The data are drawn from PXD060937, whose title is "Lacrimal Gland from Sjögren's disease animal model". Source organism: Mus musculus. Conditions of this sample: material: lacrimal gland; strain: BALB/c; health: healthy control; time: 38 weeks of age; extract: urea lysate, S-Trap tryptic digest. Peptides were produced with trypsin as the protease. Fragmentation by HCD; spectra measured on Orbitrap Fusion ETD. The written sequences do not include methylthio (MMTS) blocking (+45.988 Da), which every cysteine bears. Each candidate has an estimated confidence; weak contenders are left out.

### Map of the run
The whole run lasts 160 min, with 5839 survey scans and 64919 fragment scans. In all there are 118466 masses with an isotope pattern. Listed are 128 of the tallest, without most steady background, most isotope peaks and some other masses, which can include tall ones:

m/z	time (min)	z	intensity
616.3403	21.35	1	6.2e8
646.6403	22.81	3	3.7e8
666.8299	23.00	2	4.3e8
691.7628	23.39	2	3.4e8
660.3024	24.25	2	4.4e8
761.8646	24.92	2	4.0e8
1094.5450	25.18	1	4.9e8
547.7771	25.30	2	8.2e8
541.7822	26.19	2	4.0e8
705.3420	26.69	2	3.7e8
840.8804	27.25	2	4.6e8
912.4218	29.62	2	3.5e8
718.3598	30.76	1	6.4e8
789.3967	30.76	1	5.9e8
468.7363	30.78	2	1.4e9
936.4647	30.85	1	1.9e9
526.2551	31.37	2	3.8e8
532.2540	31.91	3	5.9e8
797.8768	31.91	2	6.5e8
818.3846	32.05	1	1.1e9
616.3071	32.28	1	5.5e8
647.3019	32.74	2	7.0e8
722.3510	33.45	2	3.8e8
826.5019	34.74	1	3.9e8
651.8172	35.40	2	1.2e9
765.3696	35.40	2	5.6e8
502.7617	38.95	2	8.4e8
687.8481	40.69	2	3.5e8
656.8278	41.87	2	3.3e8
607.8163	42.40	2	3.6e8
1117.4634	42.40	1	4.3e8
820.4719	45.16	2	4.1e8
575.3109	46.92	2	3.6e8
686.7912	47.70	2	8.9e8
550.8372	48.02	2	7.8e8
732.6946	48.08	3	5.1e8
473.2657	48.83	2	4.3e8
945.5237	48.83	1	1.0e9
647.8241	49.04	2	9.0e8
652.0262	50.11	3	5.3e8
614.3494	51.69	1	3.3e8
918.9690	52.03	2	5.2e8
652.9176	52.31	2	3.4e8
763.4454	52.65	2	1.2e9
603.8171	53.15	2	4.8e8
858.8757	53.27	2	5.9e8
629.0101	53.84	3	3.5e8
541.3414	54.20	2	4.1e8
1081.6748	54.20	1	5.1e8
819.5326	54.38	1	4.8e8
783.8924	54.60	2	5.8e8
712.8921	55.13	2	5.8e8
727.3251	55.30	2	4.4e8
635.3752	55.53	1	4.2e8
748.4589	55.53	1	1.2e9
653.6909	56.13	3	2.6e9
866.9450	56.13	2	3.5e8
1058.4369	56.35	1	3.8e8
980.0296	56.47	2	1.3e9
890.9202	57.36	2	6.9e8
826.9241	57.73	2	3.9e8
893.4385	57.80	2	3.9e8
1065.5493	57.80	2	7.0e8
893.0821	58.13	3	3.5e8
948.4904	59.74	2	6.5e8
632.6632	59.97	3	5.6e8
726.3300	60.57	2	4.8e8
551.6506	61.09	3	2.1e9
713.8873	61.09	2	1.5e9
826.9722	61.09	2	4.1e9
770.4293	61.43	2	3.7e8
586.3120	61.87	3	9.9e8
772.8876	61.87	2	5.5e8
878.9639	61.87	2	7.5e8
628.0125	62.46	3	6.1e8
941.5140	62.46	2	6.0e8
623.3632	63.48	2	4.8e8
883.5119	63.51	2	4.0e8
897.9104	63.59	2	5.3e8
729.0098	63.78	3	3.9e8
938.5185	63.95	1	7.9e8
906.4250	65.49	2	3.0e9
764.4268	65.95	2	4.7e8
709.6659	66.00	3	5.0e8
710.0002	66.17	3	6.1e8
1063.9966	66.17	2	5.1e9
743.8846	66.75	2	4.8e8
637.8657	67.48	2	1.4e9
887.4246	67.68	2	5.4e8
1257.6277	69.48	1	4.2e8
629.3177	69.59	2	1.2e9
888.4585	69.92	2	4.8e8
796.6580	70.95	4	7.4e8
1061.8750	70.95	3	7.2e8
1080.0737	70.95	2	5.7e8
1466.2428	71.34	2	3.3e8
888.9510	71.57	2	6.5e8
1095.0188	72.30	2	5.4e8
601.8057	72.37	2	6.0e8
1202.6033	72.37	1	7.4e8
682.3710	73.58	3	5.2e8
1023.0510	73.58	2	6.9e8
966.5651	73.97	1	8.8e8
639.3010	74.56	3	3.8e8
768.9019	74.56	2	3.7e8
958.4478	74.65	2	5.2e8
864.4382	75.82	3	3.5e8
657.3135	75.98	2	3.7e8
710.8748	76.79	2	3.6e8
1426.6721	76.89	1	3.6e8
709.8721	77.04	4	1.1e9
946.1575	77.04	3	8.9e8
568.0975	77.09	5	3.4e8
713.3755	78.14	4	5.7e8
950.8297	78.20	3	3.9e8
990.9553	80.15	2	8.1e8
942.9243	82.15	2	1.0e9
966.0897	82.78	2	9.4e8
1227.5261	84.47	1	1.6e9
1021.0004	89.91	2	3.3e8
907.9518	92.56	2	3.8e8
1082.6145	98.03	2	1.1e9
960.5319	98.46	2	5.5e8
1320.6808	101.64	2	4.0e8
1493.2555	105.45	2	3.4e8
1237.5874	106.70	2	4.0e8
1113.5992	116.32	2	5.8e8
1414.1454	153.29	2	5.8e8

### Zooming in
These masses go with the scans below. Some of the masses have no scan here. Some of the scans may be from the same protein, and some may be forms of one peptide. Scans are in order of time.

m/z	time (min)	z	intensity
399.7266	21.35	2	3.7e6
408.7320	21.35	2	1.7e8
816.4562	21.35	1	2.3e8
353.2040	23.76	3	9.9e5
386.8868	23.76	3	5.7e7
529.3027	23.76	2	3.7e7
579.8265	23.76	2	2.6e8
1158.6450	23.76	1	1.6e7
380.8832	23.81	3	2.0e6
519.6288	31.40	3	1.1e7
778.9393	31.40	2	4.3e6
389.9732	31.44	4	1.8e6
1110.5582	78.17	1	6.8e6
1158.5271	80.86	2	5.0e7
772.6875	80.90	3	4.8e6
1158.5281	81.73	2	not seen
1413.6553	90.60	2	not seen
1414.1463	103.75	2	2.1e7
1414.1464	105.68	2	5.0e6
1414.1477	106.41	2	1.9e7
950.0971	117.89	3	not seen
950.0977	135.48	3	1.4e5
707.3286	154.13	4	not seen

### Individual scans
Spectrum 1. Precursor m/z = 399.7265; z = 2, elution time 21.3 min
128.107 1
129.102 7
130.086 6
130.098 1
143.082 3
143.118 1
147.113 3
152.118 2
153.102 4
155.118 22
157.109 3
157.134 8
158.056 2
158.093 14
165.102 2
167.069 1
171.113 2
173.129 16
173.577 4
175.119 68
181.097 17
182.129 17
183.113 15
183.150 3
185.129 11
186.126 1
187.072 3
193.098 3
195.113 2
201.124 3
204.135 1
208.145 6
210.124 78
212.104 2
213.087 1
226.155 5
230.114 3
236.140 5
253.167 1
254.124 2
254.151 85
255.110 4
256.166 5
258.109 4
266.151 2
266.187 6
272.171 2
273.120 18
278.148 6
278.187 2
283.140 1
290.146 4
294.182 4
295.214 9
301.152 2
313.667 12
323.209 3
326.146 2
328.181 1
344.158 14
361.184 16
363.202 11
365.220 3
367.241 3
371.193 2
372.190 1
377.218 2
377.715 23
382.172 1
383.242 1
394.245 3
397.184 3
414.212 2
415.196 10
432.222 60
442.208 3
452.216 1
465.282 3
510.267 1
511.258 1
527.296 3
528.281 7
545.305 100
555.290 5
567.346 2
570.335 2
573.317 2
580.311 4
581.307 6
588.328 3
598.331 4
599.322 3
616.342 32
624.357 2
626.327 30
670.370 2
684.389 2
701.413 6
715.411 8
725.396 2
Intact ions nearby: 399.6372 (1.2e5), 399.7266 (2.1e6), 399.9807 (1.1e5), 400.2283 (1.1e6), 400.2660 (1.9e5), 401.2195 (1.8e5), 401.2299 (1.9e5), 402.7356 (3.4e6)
Best candidate: T(-h2o)VAIAADR, fairly high
From: Odorant-binding protein 1a (Obp1a, Q9D3H2)
Peak labels:
  545.31 y5
  254.15 b3
  175.12 y1
  432.22 y4
  616.34 y6
  155.12 a2
  273.12 y2-NH3
  361.18 y3
  183.11 b2
  344.16 y3-NH3
  158.09 y1-NH3
  185.13 int(AI)
  415.20 y4-NH3
  715.41 y7
  157.13 int(AI-CO)
  528.28 y5-NH3
  236.14 b3-H2O
  256.17 int(AIA)
  226.16 a3
  258.11 int(AAD)
  290.15 y2
  598.33 y6-H2O
  527.30 y5-H2O
  157.11 y1-H2O
  143.08 int(AA)
  599.32 y6-NH3
  187.07 int(AD)
  371.19 int(IAAD)
  414.21 y4-H2O
  171.11 int(VA)
  165.10 b2-H2O
  143.12 int(VA-CO)

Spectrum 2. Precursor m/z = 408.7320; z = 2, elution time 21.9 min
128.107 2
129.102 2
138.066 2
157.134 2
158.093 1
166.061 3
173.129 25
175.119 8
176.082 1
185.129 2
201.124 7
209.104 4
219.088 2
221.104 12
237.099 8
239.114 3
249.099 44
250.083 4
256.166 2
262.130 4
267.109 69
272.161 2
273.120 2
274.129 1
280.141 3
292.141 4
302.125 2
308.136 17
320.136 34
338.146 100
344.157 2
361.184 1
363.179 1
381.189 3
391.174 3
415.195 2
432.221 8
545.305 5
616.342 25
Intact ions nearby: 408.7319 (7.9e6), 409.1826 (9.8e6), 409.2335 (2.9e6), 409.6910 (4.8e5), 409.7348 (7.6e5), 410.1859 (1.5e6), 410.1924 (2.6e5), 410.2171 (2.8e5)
Relative to scan 1, the neutral mass is about 18.01 Da heavier. Recurring here: scan 1's y1, y3, y4, y5 and y6. Shifted by that mass: scan 1's b2 to 201.12, b3 to 272.16.
Best candidate: TVAIAADR, high
From: Odorant-binding protein 1a (Obp1a, Q9D3H2)
Peak labels:
  616.34 y6
  173.13 a2
  432.22 y4
  175.12 y1
  201.12 b2
  545.31 y5
  272.16 b3
  273.12 y2-NH3
  256.17 int(AIA)
  415.20 y4-NH3
  344.16 y3-NH3
  361.18 y3
  158.09 y1-NH3

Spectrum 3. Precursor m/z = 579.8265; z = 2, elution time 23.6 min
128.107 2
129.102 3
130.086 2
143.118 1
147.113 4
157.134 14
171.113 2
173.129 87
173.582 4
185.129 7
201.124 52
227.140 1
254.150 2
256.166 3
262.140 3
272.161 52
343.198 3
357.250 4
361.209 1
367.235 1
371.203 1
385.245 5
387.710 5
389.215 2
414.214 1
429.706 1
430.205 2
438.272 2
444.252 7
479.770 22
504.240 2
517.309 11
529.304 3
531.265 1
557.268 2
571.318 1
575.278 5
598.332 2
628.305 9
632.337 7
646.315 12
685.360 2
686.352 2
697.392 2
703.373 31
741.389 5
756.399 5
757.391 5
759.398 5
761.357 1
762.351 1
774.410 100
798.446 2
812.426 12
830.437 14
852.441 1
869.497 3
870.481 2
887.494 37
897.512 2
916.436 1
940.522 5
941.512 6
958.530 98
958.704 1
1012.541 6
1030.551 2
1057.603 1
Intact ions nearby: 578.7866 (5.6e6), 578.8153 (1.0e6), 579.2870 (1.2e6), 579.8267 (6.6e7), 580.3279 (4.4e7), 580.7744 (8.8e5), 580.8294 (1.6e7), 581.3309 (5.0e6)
Against scan 2, the neutral mass is about 342.19 Da heavier. The peaks in common include that scan's b2 and b3. Moved by the same mass: scan 2's y1 to 517.31 (y4 here), y3 to 703.37 (y6 here), y4 to 774.41 (y7 here), y5 to 887.49 (y8 here), y6 to 958.53 (y9 here).
Best candidate: TVAIAADRVDK, high
From: Odorant-binding protein 1a (Obp1a, Q9D3H2)
Peak labels:
  774.41 y7
  958.53 y9
  173.13 a2
  201.12 b2
  272.16 b3
  887.49 y8
  703.37 y6
  479.77 y9++
  157.13 int(AI-CO)
  517.31 y4
  632.34 y5
  185.13 int(AI)
  444.25 y8++
  1012.54 b10
  941.51 y9-NH3
  756.40 y7-H2O
  385.25 b4
  940.52 y9-H2O
  387.71 y7++
  757.39 y7-NH3
  357.25 a4
  147.11 y1
  262.14 y2
  129.10 y1-H2O
  529.30 y10++
  343.20 y3-H2O
  256.17 int(AIA)
  254.15 b3-H2O
  798.45 b8
  685.36 y6-H2O
  130.09 y1-NH3
  686.35 y6-NH3
  897.51 b9
  438.27 b5-H2O
  171.11 int(VA)
  367.24 b4-H2O
  371.20 int(DRV)
  143.12 int(VA-CO)
  361.21 y3
  571.32 parent-NH3++
  1057.60 y10

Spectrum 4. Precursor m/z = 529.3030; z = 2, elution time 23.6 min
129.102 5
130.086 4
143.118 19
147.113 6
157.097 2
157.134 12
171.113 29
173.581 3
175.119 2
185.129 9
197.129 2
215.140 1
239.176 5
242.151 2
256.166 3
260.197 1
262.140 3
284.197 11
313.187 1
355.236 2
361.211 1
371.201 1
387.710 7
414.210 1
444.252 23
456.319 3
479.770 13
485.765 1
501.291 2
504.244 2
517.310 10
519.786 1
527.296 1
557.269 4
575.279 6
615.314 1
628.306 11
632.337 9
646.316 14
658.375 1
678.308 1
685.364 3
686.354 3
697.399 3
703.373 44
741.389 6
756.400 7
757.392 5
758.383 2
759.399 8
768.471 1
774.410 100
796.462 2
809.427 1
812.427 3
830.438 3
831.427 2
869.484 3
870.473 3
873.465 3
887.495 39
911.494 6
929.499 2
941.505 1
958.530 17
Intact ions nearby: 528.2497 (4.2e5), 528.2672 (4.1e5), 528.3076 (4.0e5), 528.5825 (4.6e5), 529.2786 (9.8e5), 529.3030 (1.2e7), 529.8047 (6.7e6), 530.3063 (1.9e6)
Against scan 3, this peptide measures about 101.05 Da lighter. The two peak together, so the shorter may have broken off the longer in the ion source. The peaks in common include scan 3's y5, y6, y7, y7++, y8, y8++, y9 and y9++. Moved by the same mass: that scan's b3 to 171.11 (b2 here), b4 to 284.20 (b3 here), b8 to 697.40 (b7 here), b9 to 796.46 (b8 here), b10 to 911.49 (b9 here).
Best candidate: VAIAADRVDK, high
From: Odorant-binding protein 1a (Obp1a, Q9D3H2)
Peak labels:
  774.41 y7
  703.37 y6
  887.50 y8
  171.11 b2
  444.25 y8++
  143.12 a2
  958.53 y9
  479.77 y9++
  157.13 int(AI-CO)
  284.20 b3
  517.31 y4
  185.13 int(AI)
  632.34 y5
  387.71 y7++
  756.40 y7-H2O
  147.11 y1
  911.49 b9
  129.10 y1-H2O
  130.09 y1-NH3
  697.40 b7
  256.17 int(AIA)
  870.47 y8-NH3
  262.14 y2
  686.35 y6-NH3
  869.48 y8-H2O
  685.36 y6-H2O
  355.24 b4
  796.46 b8
  615.31 y5-NH3
  414.21 int(AADR)
  768.47 a8
  361.21 y3
  941.51 y9-NH3

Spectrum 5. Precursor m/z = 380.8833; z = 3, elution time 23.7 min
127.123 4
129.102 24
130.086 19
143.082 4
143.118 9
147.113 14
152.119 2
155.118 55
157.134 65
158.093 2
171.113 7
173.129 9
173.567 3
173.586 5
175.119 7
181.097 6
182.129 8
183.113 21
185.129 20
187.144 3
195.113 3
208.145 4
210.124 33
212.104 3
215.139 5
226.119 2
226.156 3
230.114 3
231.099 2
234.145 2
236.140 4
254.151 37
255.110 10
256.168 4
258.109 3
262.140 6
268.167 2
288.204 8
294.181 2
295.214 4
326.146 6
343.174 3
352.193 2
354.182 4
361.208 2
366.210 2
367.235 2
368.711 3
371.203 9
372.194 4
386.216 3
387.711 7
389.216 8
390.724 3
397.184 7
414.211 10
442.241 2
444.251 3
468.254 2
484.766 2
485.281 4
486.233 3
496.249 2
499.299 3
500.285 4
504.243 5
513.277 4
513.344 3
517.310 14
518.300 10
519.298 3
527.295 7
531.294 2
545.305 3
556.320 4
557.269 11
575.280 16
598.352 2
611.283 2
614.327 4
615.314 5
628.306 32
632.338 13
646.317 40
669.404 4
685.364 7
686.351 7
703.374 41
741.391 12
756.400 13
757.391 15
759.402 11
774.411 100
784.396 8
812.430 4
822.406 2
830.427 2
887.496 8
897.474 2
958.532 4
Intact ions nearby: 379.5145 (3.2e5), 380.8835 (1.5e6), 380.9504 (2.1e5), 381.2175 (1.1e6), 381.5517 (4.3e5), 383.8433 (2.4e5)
Compared with scan 3, the neutral mass is about 18.01 Da lighter. Recurring here: scan 3's y4, y5, y6, y7, y7++, y8, y8++ and y9. Moved by the same mass: scan 3's b2 to 183.11, b3 to 254.15, b4 to 367.24.
Best candidate: T(-h2o)VAIAADRVDK, fairly high
From: Odorant-binding protein 1a (Obp1a, Q9D3H2)
Peak labels:
  774.41 y7
  157.13 int(AI-CO)
  155.12 a2
  703.37 y6
  254.15 b3
  129.10 y1-H2O
  183.11 b2
  185.13 int(AI)
  130.09 y1-NH3
  757.39 y7-NH3
  517.31 y4
  147.11 y1
  756.40 y7-H2O
  632.34 y5
  414.21 int(AADR)
  143.12 int(VA-CO)
  371.20 int(DRV)
  887.50 y8
  387.71 y7++
  685.36 y6-H2O
  686.35 y6-NH3
  171.11 int(VA)
  262.14 y2
  615.31 y5-NH3
  500.29 y4-NH3
  958.53 y9
  143.08 int(AA)
  236.14 b3-H2O
  256.17 int(AIA)
  614.33 y5-H2O
  499.30 y4-H2O
  343.17 int(ADR)
  226.16 a3
  486.23 int(DRVD)
  444.25 y8++
  390.72 b8++
  258.11 int(AAD)
  352.19 y6++
  367.24 b4
  361.21 y3
  442.24 int(ADRV)

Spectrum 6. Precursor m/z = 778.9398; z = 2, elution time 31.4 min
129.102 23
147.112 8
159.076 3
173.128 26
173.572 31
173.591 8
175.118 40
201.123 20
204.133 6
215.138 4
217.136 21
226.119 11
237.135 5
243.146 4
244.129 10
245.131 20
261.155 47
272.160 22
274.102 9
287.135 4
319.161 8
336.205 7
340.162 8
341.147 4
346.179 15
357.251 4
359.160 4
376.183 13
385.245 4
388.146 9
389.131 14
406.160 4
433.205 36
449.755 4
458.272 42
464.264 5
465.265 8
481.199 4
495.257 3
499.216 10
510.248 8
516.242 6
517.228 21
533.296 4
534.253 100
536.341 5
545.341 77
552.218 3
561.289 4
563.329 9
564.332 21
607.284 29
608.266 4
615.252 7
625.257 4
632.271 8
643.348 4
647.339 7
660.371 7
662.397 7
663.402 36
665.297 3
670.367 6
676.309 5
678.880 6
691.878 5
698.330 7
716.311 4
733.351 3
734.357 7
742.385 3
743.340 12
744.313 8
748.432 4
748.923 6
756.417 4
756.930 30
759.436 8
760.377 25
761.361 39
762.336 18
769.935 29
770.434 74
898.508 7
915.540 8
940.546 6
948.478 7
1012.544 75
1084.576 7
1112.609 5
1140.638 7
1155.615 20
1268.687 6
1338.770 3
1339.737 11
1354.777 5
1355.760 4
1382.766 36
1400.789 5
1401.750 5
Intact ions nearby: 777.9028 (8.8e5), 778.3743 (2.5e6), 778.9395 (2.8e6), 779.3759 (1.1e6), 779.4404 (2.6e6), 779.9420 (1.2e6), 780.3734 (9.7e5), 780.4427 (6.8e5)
Compared with scan 3, the neutral mass is about 398.23 Da heavier. Recurring here: scan 3's b2, b3, b4 and b10. Moved by the same mass, divided by the ion's charge: scan 3's y1 to 545.34 (y4 here), y2 to 660.37 (y5 here), y3 to 759.44 (y6 here), y4 to 915.54 (y7 here), y9++ to 678.88 (y12++ here).
Best candidate: TVAIAADRVDKIER, high
From: Odorant-binding protein 1a (Obp1a, Q9D3H2)
Peak labels:
  545.34 y4
  1012.54 b10
  770.43 parent-NH3++
  458.27 y7++
  175.12 y1
  1382.77 b13
  769.94 parent-H2O++
  173.13 a2
  272.16 b3
  201.12 b2
  1155.62 y10-NH3
  1339.74 y12-NH3
  759.44 y6
  915.54 y7
  1084.58 y9-NH3
  898.51 y7-NH3
  660.37 y5
  1140.64 b11
  678.88 y12++
  1268.69 y11-NH3
  670.37 y12-NH3++
  1354.78 a13
  385.25 b4
  449.76 y7-NH3++
  357.25 a4
  643.35 y5-NH3
  287.14 y2-NH3

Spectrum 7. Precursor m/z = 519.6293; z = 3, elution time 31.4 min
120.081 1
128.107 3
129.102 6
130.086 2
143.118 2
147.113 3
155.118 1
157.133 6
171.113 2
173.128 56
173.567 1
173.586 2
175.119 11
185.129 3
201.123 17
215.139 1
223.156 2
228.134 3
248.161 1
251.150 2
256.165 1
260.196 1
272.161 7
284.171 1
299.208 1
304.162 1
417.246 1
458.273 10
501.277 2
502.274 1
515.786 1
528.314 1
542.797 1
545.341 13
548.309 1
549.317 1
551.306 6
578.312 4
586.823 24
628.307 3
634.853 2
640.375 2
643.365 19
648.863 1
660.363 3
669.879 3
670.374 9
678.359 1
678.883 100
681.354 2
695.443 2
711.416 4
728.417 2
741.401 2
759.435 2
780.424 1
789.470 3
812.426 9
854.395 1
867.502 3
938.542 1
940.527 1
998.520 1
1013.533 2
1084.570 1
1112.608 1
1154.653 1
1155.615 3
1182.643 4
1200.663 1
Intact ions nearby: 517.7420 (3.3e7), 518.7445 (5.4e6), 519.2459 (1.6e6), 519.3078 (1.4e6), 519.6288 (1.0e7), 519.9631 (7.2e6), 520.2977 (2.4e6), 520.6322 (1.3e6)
The same neutral mass as scan 6, in a different charge state and at about the same time. Recurring here: that scan's b2, b3, y1, y4, y5, y6, y7++ and y12++.
Best candidate: TVAIAADRVDKIER, high
From: Odorant-binding protein 1a (Obp1a, Q9D3H2)
Peak labels:
  678.88 y12++
  173.13 a2
  586.82 y10++
  643.37 y11++
  201.12 b2
  545.34 y4
  175.12 y1
  458.27 y7++
  670.37 y12-NH3++
  272.16 b3
  157.13 int(AI-CO)
  551.31 y9++
  578.31 y10-NH3++
  1155.62 y10-NH3
  669.88 y12-H2O++
  185.13 int(AI)
  660.36 y5
  728.42 y13++
  634.85 y11-NH3++
  759.44 y6
  143.12 int(VA-CO)
  171.11 int(VA)
  1013.53 y8-NH3
  1084.57 y9-NH3
  304.16 y2
  256.17 int(AIA)
  542.80 y9-NH3++
  417.25 y3
  515.79 y8++
  528.31 y4-NH3

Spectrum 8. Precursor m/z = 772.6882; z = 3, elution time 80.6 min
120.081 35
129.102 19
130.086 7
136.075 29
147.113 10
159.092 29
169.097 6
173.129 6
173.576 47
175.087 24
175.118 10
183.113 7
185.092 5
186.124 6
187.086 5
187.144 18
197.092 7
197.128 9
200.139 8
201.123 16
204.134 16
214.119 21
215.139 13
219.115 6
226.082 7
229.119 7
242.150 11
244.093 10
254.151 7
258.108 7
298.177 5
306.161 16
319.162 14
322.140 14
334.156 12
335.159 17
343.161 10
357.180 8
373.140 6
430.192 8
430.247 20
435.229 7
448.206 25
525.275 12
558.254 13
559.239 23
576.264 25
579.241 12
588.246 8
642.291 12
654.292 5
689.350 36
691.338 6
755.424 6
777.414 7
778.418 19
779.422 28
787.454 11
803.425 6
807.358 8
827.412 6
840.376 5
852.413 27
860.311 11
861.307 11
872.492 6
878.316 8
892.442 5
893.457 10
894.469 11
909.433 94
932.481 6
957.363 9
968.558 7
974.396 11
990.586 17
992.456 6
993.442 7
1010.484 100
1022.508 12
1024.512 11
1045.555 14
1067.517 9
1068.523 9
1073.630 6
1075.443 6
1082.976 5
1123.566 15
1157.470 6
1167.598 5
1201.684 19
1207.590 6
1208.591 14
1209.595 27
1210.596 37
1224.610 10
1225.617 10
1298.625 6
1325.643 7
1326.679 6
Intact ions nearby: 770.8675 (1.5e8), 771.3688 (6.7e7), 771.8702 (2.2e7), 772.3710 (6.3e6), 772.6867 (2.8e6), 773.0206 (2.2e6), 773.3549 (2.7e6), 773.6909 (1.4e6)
Best candidate: VNENGQCSLTTITGYLQEDGK, high
From: Odorant-binding protein 1a (Obp1a, Q9D3H2)
Peak labels:
  1010.48 y9
  909.43 y8
  689.35 y6
  136.08 imm. Y
  852.41 y7
  448.21 y4
  576.26 y5
  559.24 y5-NH3
  214.12 b2
  129.10 y1-H2O
  204.13 y2
  1123.57 y10
  322.14 int(TGY)
  319.16 y3
  558.25 y5-H2O
  642.29 b6
  861.31 b8-H2O isotope
  860.31 b8-H2O
  1225.62 y11 isotope
  147.11 y1
  1224.61 y11
  343.16 b3
  878.32 b8
  430.19 y4-H2O
  993.44 y9-NH3
  197.09 b2-NH3
  130.09 y1-NH3
  186.12 a2
  1207.59 y11-NH3

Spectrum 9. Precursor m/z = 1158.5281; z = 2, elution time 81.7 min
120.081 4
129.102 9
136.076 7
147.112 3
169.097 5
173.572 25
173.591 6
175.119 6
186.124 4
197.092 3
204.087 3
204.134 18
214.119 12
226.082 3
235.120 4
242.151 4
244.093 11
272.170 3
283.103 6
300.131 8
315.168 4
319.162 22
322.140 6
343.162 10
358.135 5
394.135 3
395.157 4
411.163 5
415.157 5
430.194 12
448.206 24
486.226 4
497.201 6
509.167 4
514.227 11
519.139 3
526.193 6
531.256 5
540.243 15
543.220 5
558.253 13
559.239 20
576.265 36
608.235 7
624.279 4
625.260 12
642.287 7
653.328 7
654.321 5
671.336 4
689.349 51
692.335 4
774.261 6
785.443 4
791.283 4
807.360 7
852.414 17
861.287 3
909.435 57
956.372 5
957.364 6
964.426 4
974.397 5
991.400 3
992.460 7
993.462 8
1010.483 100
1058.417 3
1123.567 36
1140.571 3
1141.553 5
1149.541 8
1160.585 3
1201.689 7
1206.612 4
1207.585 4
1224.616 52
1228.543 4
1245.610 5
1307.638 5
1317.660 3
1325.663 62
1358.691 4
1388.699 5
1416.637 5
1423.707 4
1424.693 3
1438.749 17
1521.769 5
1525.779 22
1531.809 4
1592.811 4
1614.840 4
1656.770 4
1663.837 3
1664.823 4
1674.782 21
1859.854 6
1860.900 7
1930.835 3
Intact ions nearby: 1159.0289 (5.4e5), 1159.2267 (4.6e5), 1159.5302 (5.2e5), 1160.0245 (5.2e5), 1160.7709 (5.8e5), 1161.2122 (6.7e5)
The same neutral mass as scan 8, at another charge. Shared peaks include scan 8's y4, y5, y6, y7, y8, y9, y10 and y11.
Best candidate: VNENGQCSLTTITGYLQEDGK, high
From: Odorant-binding protein 1a (Obp1a, Q9D3H2)
Peak labels:
  1010.48 y9
  1325.66 y12
  909.44 y8
  1224.62 y11
  689.35 y6
  576.27 y5
  1123.57 y10
  448.21 y4
  1525.78 y14
  319.16 y3
  1674.78 y15
  559.24 y5-NH3
  204.13 y2
  1438.75 y13
  852.41 y7
  558.25 y5-H2O
  214.12 b2
  625.26 b6-NH3
  430.19 y4-H2O
  244.09 int(NE)
  514.23 b5
  343.16 b3
  129.10 y1-H2O
  300.13 int(NGQ)
  993.46 y9-NH3
  136.08 imm. Y
  642.29 b6
  322.14 int(TGY)
  1859.85 y17
  774.26 b7-NH3
  497.20 b5-NH3
  415.16 int(NENG)
  358.14 int(NEN)
  1207.59 y11-NH3
  186.12 a2
  1206.61 y11-H2O
  242.15 int(LQ)
  791.28 b7
  1656.77 y15-H2O
  315.17 a3
  671.34 y6-H2O
  624.28 b6-H2O
  991.40 b9
  197.09 b2-NH3
  226.08 int(NE-H2O)
  861.29 b8-NH3
  147.11 y1

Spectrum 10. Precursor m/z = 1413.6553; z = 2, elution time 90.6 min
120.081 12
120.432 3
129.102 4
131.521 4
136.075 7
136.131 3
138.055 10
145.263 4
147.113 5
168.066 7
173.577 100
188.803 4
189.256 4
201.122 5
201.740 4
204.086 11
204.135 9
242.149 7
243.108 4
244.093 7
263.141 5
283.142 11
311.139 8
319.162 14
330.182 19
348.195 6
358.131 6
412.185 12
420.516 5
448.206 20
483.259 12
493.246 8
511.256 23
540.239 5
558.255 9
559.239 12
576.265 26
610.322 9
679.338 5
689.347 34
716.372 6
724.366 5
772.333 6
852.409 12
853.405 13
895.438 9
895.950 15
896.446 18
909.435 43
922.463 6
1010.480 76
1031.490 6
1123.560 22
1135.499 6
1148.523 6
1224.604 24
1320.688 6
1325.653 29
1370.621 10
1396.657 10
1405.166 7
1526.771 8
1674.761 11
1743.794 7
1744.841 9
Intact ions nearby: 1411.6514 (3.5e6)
Compared with scan 8, the neutral mass is about 510.25 Da heavier. Recurring here: that scan's y4, y5, y6, y7, y8, y9, y10 and y11. Shifted by that mass: scan 8's b2 to 724.37 (b6 here), b3 to 853.41 (b7 here).
Best candidate: VTFYVNENGQCSLTTITGYLQEDGK, high
From: Odorant-binding protein 1a (Obp1a, Q9D3H2)
Peak labels:
  1010.48 y9
  909.44 y8
  689.35 y6
  1325.65 y12
  576.27 y5
  1224.60 y11
  511.26 b4
  1123.56 y10
  448.21 y4
  330.18 b3-H2O
  319.16 y3
  853.41 b7
  483.26 a4
  412.19 int(TFY)
  120.08 imm. F
  559.24 y5-NH3
  852.41 y7
  1674.76 y15
  283.14 int(FY-CO)
  610.32 b5
  558.26 y5-H2O
  204.14 y2
  311.14 int(FY)
  493.25 b4-H2O
  136.08 imm. Y
  242.15 int(LQ)
  244.09 int(NE)
  1135.50 b10-NH3
  348.20 b3
  263.14 int(YV)
  201.12 b2
  724.37 b6
  147.11 y1
  129.10 y1-H2O

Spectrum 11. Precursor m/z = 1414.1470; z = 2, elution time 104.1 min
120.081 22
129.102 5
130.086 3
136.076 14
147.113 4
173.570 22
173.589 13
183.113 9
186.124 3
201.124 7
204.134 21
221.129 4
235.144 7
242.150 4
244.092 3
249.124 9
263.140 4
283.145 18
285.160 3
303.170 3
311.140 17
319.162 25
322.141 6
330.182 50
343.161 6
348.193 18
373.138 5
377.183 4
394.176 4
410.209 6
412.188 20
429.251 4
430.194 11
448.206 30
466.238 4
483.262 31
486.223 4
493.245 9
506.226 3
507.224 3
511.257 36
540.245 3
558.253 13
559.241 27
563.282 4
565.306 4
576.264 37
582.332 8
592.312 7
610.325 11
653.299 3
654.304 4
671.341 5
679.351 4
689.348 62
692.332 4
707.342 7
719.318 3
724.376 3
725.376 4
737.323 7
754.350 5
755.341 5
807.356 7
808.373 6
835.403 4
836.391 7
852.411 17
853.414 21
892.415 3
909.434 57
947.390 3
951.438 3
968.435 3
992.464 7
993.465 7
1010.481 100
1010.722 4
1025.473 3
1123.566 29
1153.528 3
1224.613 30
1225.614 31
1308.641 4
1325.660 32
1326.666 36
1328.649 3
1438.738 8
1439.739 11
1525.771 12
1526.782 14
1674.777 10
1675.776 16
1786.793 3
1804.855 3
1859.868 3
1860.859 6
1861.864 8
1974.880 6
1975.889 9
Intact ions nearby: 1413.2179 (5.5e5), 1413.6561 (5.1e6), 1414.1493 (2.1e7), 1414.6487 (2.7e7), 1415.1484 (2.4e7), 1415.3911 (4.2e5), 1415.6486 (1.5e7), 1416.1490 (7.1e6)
Compared with scan 10, the neutral mass is about 0.98 Da heavier. The peaks in common include that scan's y6, y7, y8, y9, y10, y11, y12 and y15.
Best candidate: VTFYVNEN(deam)GQCSLTTITGYLQEDGK, fairly high
From: Odorant-binding protein 1a (Obp1a, Q9D3H2)
Peak labels:
  1010.48 y9
  689.35 y6
  909.43 y8
  330.18 b3-H2O
  576.26 y5
  511.26 b4
  1326.67 y12 isotope
  1325.66 y12
  1225.61 y11 isotope
  483.26 a4
  1224.61 y11
  448.21 y4
  1123.57 y10
  559.24 y5-NH3
  319.16 y3
  120.08 imm. F
  204.13 y2
  853.41 b7
  412.19 int(TFY)
  348.19 b3
  283.15 int(FY-CO)
  311.14 int(FY)
  852.41 y7
  1675.78 y15 isotope
  1526.78 y14 isotope
  136.08 imm. Y
  558.25 y5-H2O
  1525.77 y14
  1439.74 y13 isotope
  430.19 y4-H2O
  610.33 b5
  1674.78 y15
  493.25 b4-H2O
  249.12 int(TF)
  1975.89 b18
  183.11 b2-H2O
  1438.74 y13
  1861.86 y17 2nd isotope
  582.33 a5
  201.12 b2
  993.47 y9-NH3
  592.31 b5-H2O
  707.34 b6-NH3
  235.14 int(YV-CO)
  836.39 b7-NH3
  992.46 y9-H2O
  1860.86 y17 isotope
  1974.88 y18
  410.21 int(FYV)
  343.16 int(VNE)
  322.14 int(TGY)
  129.10 y1-H2O
  671.34 y6-H2O
  373.14 int(QED)
  263.14 int(YV)
  147.11 y1
  242.15 int(LQ)
  1308.64 y12-NH3
  486.22 int(LQED)
  377.18 int(YVN)
  835.40 b7-H2O
  394.18 int(TFY-H2O)
  221.13 int(TF-CO)
  892.42 y8-NH3
  724.38 b6
  1859.87 y17
  506.23 int(YVNE)
  968.44 b8
  244.09 int(NE)
  186.12 y2-H2O
  1153.53 b10
  130.09 y1-NH3

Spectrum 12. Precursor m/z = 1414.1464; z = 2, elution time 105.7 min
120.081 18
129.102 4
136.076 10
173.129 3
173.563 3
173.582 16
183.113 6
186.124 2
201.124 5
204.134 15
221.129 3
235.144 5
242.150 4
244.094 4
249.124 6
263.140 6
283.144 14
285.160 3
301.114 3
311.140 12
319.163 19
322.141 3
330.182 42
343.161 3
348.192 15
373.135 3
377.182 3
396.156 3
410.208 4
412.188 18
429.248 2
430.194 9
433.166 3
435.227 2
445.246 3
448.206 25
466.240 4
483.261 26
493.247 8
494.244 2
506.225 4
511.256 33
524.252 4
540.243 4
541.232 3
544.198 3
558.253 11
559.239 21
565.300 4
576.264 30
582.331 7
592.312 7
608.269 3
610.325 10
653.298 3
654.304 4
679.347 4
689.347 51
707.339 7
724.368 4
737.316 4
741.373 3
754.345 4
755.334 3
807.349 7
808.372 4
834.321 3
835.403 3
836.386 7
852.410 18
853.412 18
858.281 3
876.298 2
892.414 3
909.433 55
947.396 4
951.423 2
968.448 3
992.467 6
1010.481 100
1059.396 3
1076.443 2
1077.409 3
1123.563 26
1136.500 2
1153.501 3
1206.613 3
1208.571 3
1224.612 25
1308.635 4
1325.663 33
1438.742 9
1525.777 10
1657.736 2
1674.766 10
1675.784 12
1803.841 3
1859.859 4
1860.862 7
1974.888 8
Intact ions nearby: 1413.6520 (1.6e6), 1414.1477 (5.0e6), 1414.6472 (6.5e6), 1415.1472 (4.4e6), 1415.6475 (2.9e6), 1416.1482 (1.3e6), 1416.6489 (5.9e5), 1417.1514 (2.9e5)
Same precursor as scan 11, but 2 min later. The peaks in common include scan 11's y10, y11, y12, y13, y14, y15, y17 and y18.
Best candidate: VTFYVNEN(deam)GQCSLTTITGYLQEDGK, high
From: Odorant-binding protein 1a (Obp1a, Q9D3H2)
Peak labels:
  1010.48 y9
  909.43 y8
  689.35 y6
  330.18 b3-H2O
  511.26 b4
  1325.66 y12
  576.26 y5
  483.26 a4
  1123.56 y10
  1224.61 y11
  448.21 y4
  559.24 y5-NH3
  319.16 y3
  853.41 b7
  120.08 imm. F
  852.41 y7
  412.19 int(TFY)
  348.19 b3
  204.13 y2
  283.14 int(FY-CO)
  311.14 int(FY)
  1675.78 y15 isotope
  558.25 y5-H2O
  1674.77 y15
  610.33 b5
  1525.78 y14
  136.08 imm. Y
  430.19 y4-H2O
  1438.74 y13
  1974.89 y18
  493.25 b4-H2O
  1860.86 y17 isotope
  707.34 b6-NH3
  836.39 b7-NH3
  582.33 a5
  592.31 b5-H2O
  249.12 int(TF)
  992.47 y9-H2O
  183.11 b2-H2O
  263.14 int(YV)
  201.12 b2
  235.14 int(YV-CO)
  244.09 int(NE)
  410.21 int(FYV)
  506.23 int(YVNE)
  1859.86 y17
  129.10 y1-H2O
  724.37 b6
  1308.64 y12-NH3
  242.15 int(LQ)
  524.25 int(FYVN)
  892.41 y8-NH3
  835.40 b7-H2O
  377.18 int(YVN)
  343.16 int(VNE)
  373.14 int(QED)
  173.13 a2
  322.14 int(TGY)
  301.11 int(N(deam)GQ)
  1206.61 y11-H2O
  221.13 int(TF-CO)
  435.23 int(ITGY)
  186.12 y2-H2O
  1657.74 y15-NH3
  1136.50 b10-NH3

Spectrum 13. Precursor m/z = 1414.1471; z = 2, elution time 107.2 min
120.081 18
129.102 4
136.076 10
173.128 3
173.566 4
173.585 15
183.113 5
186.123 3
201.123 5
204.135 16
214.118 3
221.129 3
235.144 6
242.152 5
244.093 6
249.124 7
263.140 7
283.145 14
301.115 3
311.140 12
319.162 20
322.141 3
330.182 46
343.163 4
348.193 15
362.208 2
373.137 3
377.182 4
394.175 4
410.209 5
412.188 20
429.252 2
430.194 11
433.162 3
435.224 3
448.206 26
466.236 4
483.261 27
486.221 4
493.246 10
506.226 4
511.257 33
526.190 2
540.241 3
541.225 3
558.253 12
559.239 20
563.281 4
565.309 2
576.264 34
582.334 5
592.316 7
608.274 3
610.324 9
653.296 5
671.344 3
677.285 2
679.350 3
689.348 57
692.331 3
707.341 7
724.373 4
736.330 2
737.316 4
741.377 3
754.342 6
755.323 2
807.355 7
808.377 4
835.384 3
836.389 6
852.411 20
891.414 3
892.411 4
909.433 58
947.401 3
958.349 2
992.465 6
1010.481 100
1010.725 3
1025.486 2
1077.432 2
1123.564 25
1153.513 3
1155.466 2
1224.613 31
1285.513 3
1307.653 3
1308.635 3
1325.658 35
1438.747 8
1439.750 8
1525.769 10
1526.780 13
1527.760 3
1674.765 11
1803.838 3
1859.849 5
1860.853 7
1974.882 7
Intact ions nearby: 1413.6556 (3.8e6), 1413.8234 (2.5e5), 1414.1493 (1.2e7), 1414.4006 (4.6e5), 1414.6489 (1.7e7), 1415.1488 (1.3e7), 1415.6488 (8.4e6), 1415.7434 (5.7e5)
Same precursor as scan 11, but 3 min later. Shared peaks include that scan's y10, y11, y12, y13, y14, y15, y17 and y18.
Best candidate: VTFYVNEN(deam)GQCSLTTITGYLQEDGK, fairly high; alternatively VTFYVNENGQ(deam)CSLTTITGYLQEDGK, very low
From: Odorant-binding protein 1a (Obp1a, Q9D3H2)
Peak labels (top candidate):
  1010.48 y9
  909.43 y8
  689.35 y6
  330.18 b3-H2O
  1325.66 y12
  576.26 y5
  511.26 b4
  1224.61 y11
  483.26 a4
  448.21 y4
  1123.56 y10
  852.41 y7
  319.16 y3
  559.24 y5-NH3
  412.19 int(TFY)
  120.08 imm. F
  204.14 y2
  348.19 b3
  283.15 int(FY-CO)
  1526.78 y14 isotope
  311.14 int(FY)
  558.25 y5-H2O
  1674.77 y15
  430.19 y4-H2O
  136.08 imm. Y
  1525.77 y14
  493.25 b4-H2O
  610.32 b5
  1439.75 y13 isotope
  1438.75 y13
  249.12 int(TF)
  592.32 b5-H2O
  263.14 int(YV)
  1974.88 y18
  1860.85 y17 isotope
  707.34 b6-NH3
  836.39 b7-NH3
  992.47 y9-H2O
  244.09 int(NE)
  235.14 int(YV-CO)
  410.21 int(FYV)
  1859.85 y17
  201.12 b2
  183.11 b2-H2O
  582.33 a5
  242.15 int(LQ)
  129.10 y1-H2O
  343.16 int(VNE)
  394.18 int(TFY-H2O)
  506.23 int(YVNE)
  724.37 b6
  892.41 y8-NH3
  377.18 int(YVN)
  486.22 int(LQED)
  186.12 y2-H2O
  214.12 int(VN)
  221.13 int(TF-CO)
  1307.65 y12-H2O
  1153.51 b10
  322.14 int(TGY)
  671.34 y6-H2O
  1308.64 y12-NH3
  373.14 int(QED)
  435.22 int(ITGY)
  301.12 int(N(deam)GQ)
  173.13 a2
  891.41 y8-H2O

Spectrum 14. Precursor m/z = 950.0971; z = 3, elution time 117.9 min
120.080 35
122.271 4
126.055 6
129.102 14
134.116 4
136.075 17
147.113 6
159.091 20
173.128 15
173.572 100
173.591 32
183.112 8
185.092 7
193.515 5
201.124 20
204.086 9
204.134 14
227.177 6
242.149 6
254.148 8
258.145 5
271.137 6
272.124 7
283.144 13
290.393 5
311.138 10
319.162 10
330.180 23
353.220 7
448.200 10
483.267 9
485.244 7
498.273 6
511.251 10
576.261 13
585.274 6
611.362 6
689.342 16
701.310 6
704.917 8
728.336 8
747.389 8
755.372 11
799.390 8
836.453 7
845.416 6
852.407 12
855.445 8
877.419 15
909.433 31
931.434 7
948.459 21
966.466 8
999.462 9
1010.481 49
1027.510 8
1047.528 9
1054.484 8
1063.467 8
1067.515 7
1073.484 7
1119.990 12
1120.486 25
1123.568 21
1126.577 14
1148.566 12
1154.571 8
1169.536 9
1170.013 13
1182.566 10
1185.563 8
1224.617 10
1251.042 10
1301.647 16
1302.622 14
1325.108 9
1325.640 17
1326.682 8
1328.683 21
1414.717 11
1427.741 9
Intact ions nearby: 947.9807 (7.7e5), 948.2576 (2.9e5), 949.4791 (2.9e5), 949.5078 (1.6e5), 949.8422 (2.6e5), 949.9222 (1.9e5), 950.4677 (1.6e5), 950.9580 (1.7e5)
Relative to scan 10, the neutral mass is about 21.97 Da heavier. Shared peaks include scan 10's y5, y6, y7, y8, y9, y10, y11 and y12.
Best candidate: VTFYVNENGQCSLTTITGYLQEDGK + a sodium ion in place of a proton (+21.982 Da) (site open), fairly high
From: Odorant-binding protein 1a (Obp1a, Q9D3H2)
Peak labels:
  1010.48 y9
  120.08 imm. F
  909.43 y8
  1120.49 y20++ isotope
  330.18 b3-H2O
  1123.57 y10
  201.12 b2
  136.08 imm. Y
  1325.64 y12
  689.34 y6
  173.13 a2
  204.13 y2
  129.10 y1-H2O
  576.26 y5
  1119.99 y20++
  852.41 y7
  1251.04 y22++
  511.25 b4
  319.16 y3
  1224.62 y11
  448.20 y4
  1169.54 y21++
  183.11 b2-H2O
  147.11 y1

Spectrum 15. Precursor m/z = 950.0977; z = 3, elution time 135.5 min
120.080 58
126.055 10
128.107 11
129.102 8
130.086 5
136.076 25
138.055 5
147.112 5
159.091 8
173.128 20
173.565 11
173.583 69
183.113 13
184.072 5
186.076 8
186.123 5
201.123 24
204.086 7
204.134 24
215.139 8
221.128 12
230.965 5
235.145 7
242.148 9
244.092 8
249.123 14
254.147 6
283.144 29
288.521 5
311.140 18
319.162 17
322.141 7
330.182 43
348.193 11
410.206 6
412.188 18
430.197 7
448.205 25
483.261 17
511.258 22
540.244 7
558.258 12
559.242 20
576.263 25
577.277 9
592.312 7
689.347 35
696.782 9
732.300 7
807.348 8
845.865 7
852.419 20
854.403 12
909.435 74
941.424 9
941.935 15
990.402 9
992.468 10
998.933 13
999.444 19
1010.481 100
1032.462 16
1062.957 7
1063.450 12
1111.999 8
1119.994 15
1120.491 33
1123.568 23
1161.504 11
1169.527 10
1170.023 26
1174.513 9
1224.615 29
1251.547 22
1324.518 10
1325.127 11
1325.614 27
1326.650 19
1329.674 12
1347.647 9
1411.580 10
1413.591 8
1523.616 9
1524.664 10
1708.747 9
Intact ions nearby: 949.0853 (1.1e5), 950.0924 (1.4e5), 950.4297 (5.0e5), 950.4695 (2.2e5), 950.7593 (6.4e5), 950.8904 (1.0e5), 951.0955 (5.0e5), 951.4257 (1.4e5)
Same precursor as scan 14, but 18 min later. Recurring here: scan 14's y6, y7, y8, y9, y10, y11, y20++ and y21++.
Best candidate: VTFYVNENGQCSLTTITGYLQEDGK, carrying a sodium ion in place of a proton (+21.982 Da) at an undetermined site, fairly high
From: Odorant-binding protein 1a (Obp1a, Q9D3H2)
Peak labels:
  1010.48 y9
  909.44 y8
  120.08 imm. F
  330.18 b3-H2O
  689.35 y6
  1120.49 y20++ isotope
  283.14 int(FY-CO)
  1224.62 y11
  1170.02 y21++ isotope
  448.21 y4
  136.08 imm. Y
  576.26 y5
  204.13 y2
  201.12 b2
  1123.57 y10
  511.26 b4
  852.42 y7
  173.13 a2
  559.24 y5-NH3
  412.19 int(TFY)
  311.14 int(FY)
  319.16 y3
  483.26 a4
  1119.99 y20++
  249.12 int(TF)
  183.11 b2-H2O
  558.26 y5-H2O
  1063.45 y19++ isotope
  221.13 int(TF-CO)
  348.19 b3
  1169.53 y21++
  992.47 y9-H2O
  1523.62 b13
  1174.51 b10
  129.10 y1-H2O
  215.14 int(LT)
  322.14 int(TGY)
  430.20 y4-H2O
  592.31 b5-H2O
  1062.96 y19++
  410.21 int(FYV)
  147.11 y1
  130.09 y1-NH3
  186.12 y2-H2O

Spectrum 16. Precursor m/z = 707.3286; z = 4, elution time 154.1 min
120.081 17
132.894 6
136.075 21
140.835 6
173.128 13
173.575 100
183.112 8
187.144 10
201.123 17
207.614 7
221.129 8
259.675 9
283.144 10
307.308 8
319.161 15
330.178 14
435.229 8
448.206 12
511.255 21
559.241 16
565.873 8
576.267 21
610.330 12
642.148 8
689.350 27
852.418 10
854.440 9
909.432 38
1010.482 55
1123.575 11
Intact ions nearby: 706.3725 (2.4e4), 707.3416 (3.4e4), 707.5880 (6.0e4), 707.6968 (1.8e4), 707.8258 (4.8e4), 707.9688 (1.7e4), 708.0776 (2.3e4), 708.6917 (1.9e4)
Same neutral mass as scan 10, in a different charge state, but 64 min later. Shared peaks include scan 10's y3, y4, y5, y6, y7, y8, y9 and y10.
Best candidate: VTFYVNENGQCSLTTITGYLQEDGK, fairly high
From: Odorant-binding protein 1a (Obp1a, Q9D3H2)
Peak labels:
  1010.48 y9
  909.43 y8
  689.35 y6
  136.08 imm. Y
  511.26 b4
  576.27 y5
  120.08 imm. F
  201.12 b2
  559.24 y5-NH3
  319.16 y3
  330.18 b3-H2O
  173.13 a2
  610.33 b5
  448.21 y4
  1123.58 y10
  852.42 y7
  183.11 b2-H2O
  435.23 int(ITGY)

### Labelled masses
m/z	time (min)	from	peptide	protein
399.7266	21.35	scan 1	T(-h2o)VAIAADR	Obp1a
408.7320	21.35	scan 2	TVAIAADR	Obp1a
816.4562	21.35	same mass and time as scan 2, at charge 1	TVAIAADR	Obp1a
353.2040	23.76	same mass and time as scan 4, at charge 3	VAIAADRVDK	Obp1a
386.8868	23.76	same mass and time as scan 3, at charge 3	TVAIAADRVDK	Obp1a
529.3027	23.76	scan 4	VAIAADRVDK	Obp1a
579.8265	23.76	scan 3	TVAIAADRVDK	Obp1a
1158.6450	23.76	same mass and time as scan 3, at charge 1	TVAIAADRVDK	Obp1a
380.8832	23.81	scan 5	T(-h2o)VAIAADRVDK	Obp1a
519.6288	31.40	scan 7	TVAIAADRVDKIER	Obp1a
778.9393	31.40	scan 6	TVAIAADRVDKIER	Obp1a
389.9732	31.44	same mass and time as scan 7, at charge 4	TVAIAADRVDKIER	Obp1a
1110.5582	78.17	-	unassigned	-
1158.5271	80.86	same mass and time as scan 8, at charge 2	VNENGQCSLTTITGYLQEDGK	Obp1a
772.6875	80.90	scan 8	VNENGQCSLTTITGYLQEDGK	Obp1a
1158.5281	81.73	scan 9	VNENGQCSLTTITGYLQEDGK	Obp1a
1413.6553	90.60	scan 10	VTFYVNENGQCSLTTITGYLQEDGK	Obp1a
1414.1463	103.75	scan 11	VTFYVNEN(deam)GQCSLTTITGYLQEDGK	Obp1a
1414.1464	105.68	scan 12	VTFYVNEN(deam)GQCSLTTITGYLQEDGK	Obp1a
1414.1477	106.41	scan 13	VTFYVNEN(deam)GQCSLTTITGYLQEDGK (site uncertain)	Obp1a
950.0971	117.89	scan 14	VTFYVNENGQCSLTTITGYLQEDGK and a sodium ion in place of a proton (+21.982 Da), position not fixed by the fragments	Obp1a
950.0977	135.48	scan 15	VTFYVNENGQCSLTTITGYLQEDGK with a sodium ion in place of a proton (+21.982 Da) (unlocalised)	Obp1a
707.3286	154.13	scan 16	VTFYVNENGQCSLTTITGYLQEDGK	Obp1a

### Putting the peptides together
- Scans 1, 2, 3, 4, 5, 6, 7, 8, 9, 10, 11, 12, 13, 14, 15 and 16: 6 peptides of Odorant-binding protein 1a (Obp1a, Q9D3H2). These scans cover residues 24-37 and 59-83 of its 163 residues.